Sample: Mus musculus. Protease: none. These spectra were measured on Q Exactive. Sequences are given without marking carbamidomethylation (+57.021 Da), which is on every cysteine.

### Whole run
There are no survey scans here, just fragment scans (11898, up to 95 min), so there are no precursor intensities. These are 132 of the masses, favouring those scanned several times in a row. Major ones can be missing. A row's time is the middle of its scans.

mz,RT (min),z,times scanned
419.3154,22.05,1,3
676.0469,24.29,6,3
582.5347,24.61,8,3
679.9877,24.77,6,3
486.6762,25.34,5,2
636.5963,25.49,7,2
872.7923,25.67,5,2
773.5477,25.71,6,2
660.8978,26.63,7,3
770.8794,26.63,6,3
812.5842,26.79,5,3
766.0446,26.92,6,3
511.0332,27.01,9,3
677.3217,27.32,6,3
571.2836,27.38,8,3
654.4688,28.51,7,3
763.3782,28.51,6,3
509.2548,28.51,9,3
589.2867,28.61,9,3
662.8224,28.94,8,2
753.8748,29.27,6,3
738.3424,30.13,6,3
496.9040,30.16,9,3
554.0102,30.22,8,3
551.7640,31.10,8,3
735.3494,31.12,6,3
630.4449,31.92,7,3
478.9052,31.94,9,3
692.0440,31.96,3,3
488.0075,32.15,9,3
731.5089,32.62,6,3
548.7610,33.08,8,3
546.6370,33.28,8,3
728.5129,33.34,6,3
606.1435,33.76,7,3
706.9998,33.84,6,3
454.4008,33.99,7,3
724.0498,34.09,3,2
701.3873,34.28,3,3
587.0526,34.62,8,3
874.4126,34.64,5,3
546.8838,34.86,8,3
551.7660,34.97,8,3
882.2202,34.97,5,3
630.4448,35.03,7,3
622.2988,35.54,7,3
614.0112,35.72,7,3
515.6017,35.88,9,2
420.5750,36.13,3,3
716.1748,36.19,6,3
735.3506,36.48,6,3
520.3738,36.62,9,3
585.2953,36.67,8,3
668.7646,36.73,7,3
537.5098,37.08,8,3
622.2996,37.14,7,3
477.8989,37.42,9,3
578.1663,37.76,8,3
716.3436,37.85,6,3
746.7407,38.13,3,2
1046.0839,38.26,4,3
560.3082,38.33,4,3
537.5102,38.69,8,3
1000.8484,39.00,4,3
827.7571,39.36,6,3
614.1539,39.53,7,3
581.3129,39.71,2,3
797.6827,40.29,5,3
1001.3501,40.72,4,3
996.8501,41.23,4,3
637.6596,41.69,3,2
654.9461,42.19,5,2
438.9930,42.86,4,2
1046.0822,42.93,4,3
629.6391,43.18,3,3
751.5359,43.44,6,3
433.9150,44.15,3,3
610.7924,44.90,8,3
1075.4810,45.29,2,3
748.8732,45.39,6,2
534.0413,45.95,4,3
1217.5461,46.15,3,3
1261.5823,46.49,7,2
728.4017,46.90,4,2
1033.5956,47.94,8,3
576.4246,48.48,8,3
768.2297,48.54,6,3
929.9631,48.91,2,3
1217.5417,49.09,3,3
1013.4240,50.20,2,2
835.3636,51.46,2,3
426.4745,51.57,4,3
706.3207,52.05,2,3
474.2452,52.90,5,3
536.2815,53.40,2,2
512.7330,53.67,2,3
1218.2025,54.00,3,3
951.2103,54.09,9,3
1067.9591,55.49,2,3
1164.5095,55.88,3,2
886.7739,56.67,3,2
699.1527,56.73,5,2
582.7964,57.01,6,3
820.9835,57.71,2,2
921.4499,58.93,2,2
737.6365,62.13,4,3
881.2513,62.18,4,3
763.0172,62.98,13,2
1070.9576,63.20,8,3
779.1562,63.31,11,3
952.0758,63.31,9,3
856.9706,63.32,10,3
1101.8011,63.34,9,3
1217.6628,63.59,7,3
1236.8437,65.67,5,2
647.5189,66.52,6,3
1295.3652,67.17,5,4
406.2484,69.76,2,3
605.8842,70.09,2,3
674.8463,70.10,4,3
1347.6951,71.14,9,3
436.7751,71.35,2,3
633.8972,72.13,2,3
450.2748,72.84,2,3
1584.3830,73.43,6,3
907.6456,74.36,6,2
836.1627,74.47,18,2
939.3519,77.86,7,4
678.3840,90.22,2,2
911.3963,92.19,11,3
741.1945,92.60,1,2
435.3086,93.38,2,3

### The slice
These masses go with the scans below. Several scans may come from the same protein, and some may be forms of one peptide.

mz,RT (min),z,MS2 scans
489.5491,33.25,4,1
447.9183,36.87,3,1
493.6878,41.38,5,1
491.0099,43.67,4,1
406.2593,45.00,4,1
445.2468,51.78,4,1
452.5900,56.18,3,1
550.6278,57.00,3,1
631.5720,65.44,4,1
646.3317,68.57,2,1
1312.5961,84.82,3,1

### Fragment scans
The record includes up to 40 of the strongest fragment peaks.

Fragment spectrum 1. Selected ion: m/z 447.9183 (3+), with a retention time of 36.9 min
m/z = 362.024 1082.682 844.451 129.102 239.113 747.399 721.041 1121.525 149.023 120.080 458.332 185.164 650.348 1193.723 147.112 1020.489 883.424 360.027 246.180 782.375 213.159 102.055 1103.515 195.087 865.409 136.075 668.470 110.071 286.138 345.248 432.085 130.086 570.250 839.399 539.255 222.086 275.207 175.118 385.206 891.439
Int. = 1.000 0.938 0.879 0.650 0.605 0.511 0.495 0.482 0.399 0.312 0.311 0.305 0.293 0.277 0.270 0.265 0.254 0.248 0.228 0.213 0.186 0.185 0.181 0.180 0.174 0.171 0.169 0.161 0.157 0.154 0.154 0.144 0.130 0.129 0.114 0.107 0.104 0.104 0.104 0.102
Sequence: VLDGIPPPYDKK
Certainty: very high
Not ruled out: none in contention
Fragment ions:
  129.102 y1-H2O
  130.086 y1-NH3
  136.075 immonium Y
  147.112 y1
  185.164 a2
  213.159 b2
  275.207 y2
  286.138 int LDG
  385.206 b4
  570.250 int PPPYD
  650.348 y5
  747.399 y6
  844.451 y7

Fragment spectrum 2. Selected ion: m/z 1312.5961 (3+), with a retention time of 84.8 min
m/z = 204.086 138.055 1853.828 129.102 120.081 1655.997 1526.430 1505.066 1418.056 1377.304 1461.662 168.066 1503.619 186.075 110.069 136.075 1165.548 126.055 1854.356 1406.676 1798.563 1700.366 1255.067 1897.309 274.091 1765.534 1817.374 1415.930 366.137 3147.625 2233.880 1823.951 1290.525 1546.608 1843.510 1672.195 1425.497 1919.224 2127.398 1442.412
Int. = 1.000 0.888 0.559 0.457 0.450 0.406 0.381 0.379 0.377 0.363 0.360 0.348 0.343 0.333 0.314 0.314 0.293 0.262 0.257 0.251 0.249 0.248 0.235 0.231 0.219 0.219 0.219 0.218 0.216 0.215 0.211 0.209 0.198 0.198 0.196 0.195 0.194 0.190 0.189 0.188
Sequence: not identified

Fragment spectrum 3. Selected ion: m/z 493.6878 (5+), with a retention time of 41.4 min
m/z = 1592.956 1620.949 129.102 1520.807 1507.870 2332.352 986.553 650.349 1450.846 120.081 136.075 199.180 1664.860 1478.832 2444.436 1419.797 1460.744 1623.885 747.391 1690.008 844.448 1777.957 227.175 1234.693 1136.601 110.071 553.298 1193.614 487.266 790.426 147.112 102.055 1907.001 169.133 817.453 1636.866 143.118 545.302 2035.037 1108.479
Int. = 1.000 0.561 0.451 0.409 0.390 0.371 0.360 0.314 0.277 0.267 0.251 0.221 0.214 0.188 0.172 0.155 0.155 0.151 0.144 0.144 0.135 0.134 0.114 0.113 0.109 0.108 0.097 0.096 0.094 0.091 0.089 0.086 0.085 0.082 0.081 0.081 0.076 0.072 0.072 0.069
Against scan 1, the neutral mass is about 1122.67 Da heavier. Shared peaks include scan 1's y1, y5 and y7. Moved by the same mass: scan 1's b4 to 1507.870 (b14 here).
Sequence: RGQAALERLKVLDGIPPPYDKK
Certainty: high
Not ruled out: none in contention
Fragment ions:
  102.055 immonium E
  129.102 y1-H2O
  136.075 immonium Y
  147.112 y1
  553.298 y4
  650.349 y5
  844.448 y7
  1450.846 b13
  1507.870 b14
  1592.956 a15
  1620.949 b15

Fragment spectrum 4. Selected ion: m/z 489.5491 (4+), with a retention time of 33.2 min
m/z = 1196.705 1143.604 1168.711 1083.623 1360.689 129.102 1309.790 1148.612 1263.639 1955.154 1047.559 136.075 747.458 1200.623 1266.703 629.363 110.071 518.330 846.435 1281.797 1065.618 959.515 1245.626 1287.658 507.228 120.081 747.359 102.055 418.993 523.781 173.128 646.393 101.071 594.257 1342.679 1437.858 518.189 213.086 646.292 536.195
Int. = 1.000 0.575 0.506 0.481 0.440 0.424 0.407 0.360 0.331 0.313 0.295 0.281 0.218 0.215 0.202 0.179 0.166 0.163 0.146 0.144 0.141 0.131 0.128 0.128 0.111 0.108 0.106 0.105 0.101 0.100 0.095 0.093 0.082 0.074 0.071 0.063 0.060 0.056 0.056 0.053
Sequence: RLSLVSRSPSLLQSGVKK
Certainty: low
Not ruled out: none in contention
Fragment ions:
  101.071 immonium Q
  129.102 y1-H2O
  518.330 y5
  629.363 y6-NH3
  646.393 y6
  1065.618 b10-H2O
  1083.623 b10
  1168.711 a11
  1196.705 b11
  1281.797 a12
  1309.790 b12
  1437.858 b13

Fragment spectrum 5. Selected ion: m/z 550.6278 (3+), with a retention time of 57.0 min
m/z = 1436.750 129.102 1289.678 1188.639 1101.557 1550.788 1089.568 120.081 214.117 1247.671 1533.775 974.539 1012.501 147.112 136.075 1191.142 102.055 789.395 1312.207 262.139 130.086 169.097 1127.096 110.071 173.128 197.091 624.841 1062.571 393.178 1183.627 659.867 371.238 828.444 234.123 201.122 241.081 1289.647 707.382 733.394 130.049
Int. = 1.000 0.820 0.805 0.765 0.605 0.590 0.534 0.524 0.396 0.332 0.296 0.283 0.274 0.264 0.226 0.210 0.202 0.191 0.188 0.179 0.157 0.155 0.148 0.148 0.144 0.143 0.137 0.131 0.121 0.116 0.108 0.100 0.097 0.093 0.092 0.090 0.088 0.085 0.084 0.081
Sequence: VNFTVDQIRAIMDK
Certainty: very high
Not ruled out: none in contention
Fragment ions:
  120.081 immonium F
  129.102 y1-H2O
  130.086 y1-NH3
  147.112 y1
  173.128 int TV-CO
  197.091 y3++
  201.122 int TV
  214.117 b2
  262.139 y2
  393.178 y3
  733.394 y6
  974.539 y8
  1089.568 y9
  1188.639 y10
  1289.678 y11
  1436.750 y12
  1533.775 y13-NH3
  1550.788 y13

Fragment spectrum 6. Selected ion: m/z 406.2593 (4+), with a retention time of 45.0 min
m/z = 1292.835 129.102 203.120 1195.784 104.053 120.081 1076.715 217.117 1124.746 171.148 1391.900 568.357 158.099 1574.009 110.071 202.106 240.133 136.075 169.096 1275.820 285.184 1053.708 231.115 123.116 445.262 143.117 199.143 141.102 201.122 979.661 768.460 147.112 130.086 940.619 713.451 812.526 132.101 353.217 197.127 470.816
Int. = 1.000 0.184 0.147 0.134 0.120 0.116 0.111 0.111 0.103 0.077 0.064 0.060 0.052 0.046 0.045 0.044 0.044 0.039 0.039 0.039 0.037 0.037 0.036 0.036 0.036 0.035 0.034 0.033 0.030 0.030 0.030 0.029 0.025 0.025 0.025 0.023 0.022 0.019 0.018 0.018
Sequence: MVVPAALKVVRLKPT
Certainty: very high
Not ruled out: none in contention
Fragment ions:
  104.053 immonium M
  141.102 int PA-CO
  169.096 int PA
  171.148 int VV-CO
  197.127 int VP
  199.143 int VV
  203.120 a2
  217.117 y2
  231.115 b2
  240.133 int PAA
  353.217 int PAAL
  470.816 y8++
  812.526 y7
  940.619 y8
  1053.708 y9
  1124.746 y10
  1195.784 y11
  1292.835 y12
  1391.900 y13

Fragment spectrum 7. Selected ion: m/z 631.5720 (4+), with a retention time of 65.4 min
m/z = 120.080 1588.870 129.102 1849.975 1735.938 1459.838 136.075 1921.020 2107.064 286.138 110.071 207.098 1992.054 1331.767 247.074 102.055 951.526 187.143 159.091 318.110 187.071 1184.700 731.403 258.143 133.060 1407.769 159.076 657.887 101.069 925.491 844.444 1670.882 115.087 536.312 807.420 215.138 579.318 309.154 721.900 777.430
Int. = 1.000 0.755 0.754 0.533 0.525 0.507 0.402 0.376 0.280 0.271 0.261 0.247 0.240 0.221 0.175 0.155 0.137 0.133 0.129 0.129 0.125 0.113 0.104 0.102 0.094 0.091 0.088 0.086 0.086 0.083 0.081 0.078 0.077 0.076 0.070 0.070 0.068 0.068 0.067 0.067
Sequence: DGIMDAANFEQFLQERIKVNGK
Certainty: very high
Not ruled out: none in contention
Fragment ions:
  101.069 immonium Q
  102.055 immonium E
  120.080 immonium F
  129.102 y1-H2O
  159.076 int DA-CO
  187.071 int DA
  247.074 int MD
  258.143 a3
  286.138 b3
  318.110 int MDA
  536.312 y9++
  579.318 y14+++
  657.887 y11-NH3++
  721.900 y12-NH3++
  925.491 y15++
  1184.700 y10
  1331.767 y11
  1459.838 y12
  1588.870 y13
  1735.938 y14
  1849.975 y15
  1921.020 y16
  1992.054 y17
  2107.064 y18

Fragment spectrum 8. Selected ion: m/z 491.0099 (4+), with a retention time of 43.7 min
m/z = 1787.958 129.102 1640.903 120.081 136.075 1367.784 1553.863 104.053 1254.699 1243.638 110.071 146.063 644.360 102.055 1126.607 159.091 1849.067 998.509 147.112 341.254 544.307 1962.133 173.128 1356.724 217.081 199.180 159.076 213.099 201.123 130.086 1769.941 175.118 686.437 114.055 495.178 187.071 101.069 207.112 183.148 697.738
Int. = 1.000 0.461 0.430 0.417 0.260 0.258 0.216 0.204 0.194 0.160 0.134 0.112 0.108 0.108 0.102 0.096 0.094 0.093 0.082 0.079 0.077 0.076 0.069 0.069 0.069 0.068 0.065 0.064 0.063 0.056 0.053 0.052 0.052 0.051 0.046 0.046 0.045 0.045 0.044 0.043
Sequence: (+42.01)-MFSWLKKGGARGQRPEA
Certainty: high
Not ruled out: none in contention
Fragment ions:
  101.069 immonium Q
  102.055 immonium E
  104.053 immonium M
  120.081 immonium F
  146.063 a1
  159.091 immonium W
  998.509 y10
  1126.607 y11
  1254.699 y12
  1367.784 y13
  1553.863 y14
  1640.903 y15
  1769.941 y16-H2O
  1787.958 y16

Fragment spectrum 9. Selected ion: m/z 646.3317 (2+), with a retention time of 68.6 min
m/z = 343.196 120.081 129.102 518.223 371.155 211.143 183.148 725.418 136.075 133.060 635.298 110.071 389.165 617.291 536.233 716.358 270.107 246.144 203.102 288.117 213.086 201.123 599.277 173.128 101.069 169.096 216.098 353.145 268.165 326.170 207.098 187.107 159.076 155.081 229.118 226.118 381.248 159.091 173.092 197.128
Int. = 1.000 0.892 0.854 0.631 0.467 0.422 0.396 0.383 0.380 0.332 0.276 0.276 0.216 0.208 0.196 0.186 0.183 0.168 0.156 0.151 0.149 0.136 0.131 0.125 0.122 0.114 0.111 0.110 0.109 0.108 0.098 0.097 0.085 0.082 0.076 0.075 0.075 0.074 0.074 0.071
Sequence: (+42.01)-STGTFVVSQPLN
Certainty: very high
Not ruled out: none in contention
Fragment ions:
  101.069 immonium Q
  120.081 immonium F
  133.060 y1
  159.076 int TG
  169.096 int VS-H2O
  183.148 int PL-CO
  187.107 int VS
  203.102 a2
  211.143 int PL
  213.086 b2-H2O
  216.098 int SQ
  226.118 int QP
  229.118 y2-NH3
  246.144 y2
  270.107 b3-H2O
  288.117 b3
  326.170 y3-NH3
  343.196 y3
  371.155 b4-H2O
  389.165 b4
  518.223 b5-H2O
  536.233 b5
  617.291 b6-H2O
  635.298 b6
  716.358 b7-H2O

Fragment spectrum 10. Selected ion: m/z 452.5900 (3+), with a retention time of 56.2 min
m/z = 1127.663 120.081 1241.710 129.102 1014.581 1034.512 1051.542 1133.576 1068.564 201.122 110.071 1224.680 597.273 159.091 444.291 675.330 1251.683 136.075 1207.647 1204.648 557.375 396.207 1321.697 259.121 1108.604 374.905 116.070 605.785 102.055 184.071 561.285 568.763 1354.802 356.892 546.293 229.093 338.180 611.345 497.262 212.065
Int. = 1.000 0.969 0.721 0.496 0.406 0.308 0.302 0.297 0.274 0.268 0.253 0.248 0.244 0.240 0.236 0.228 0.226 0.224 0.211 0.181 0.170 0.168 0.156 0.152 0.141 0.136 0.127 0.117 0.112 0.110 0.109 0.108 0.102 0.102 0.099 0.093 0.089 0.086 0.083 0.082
Sequence: NNLRDWLRVVA
Certainty: high
Not ruled out: none in contention
Fragment ions:
  159.091 immonium W
  212.065 b2-NH3
  229.093 b2
  444.291 y4
  557.375 y5
  1014.581 y8
  1051.542 b8-NH3
  1068.564 b8
  1127.663 y9
  1224.680 y10-NH3
  1241.710 y10

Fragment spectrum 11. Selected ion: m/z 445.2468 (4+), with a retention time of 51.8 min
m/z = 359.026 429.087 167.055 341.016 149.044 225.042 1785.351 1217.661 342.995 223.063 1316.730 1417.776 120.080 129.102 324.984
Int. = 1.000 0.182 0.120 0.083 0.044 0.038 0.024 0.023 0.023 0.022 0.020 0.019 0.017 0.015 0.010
Relative to scan 5, the neutral mass is about 128.10 Da heavier. Shifted by that mass: scan 5's y9 to 1217.661 (y10 here), y10 to 1316.730 (y11 here), y11 to 1417.776 (y12 here).
Sequence: VNFTVDQIRAIMDKK
Certainty: low
Not ruled out: none in contention
Fragment ions:
  120.080 immonium F
  129.102 y1-H2O
  1217.661 y10
  1316.730 y11
  1417.776 y12

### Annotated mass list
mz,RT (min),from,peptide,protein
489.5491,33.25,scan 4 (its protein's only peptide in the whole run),RLSLVSRSPSLLQSGVKK (uncertain),"Mybbp1a, if the peptide is right (rests on one peptide)"
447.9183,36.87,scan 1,VLDGIPPPYDKK,Rpl13a
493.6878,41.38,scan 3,RGQAALERLKVLDGIPPPYDKK,Rpl13a
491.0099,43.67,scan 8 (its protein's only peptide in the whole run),(+42.01)-MFSWLKKGGARGQRPEA,Ehd2 (rests on one peptide)
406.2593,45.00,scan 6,MVVPAALKVVRLKPT,Rpl13a
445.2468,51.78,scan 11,VNFTVDQIRAIMDKK (uncertain),"Eef2, if the peptide is right"
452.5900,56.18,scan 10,NNLRDWLRVVA,Rpl22 (or a close relative)
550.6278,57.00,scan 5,VNFTVDQIRAIMDK,Eef2
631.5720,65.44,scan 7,DGIMDAANFEQFLQERIKVNGK,Rpl22
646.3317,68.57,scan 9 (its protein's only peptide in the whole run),(+42.01)-STGTFVVSQPLN,Aldh9a1 (rests on one peptide)
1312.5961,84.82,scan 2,unknown,-

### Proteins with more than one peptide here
- Scans 1, 3 and 6: 3 peptides of Large ribosomal subunit protein uL13 (Rpl13a, P19253). These scans cover residues 94-115 and 118-132 of its 203 residues.
- Scans 7 and 10: 2 peptides of Large ribosomal subunit protein eL22 (Rpl22, P67984). These scans cover residues 31-52 and 94-104 of its 128 residues. 1 of the peptides could also come from a close relative.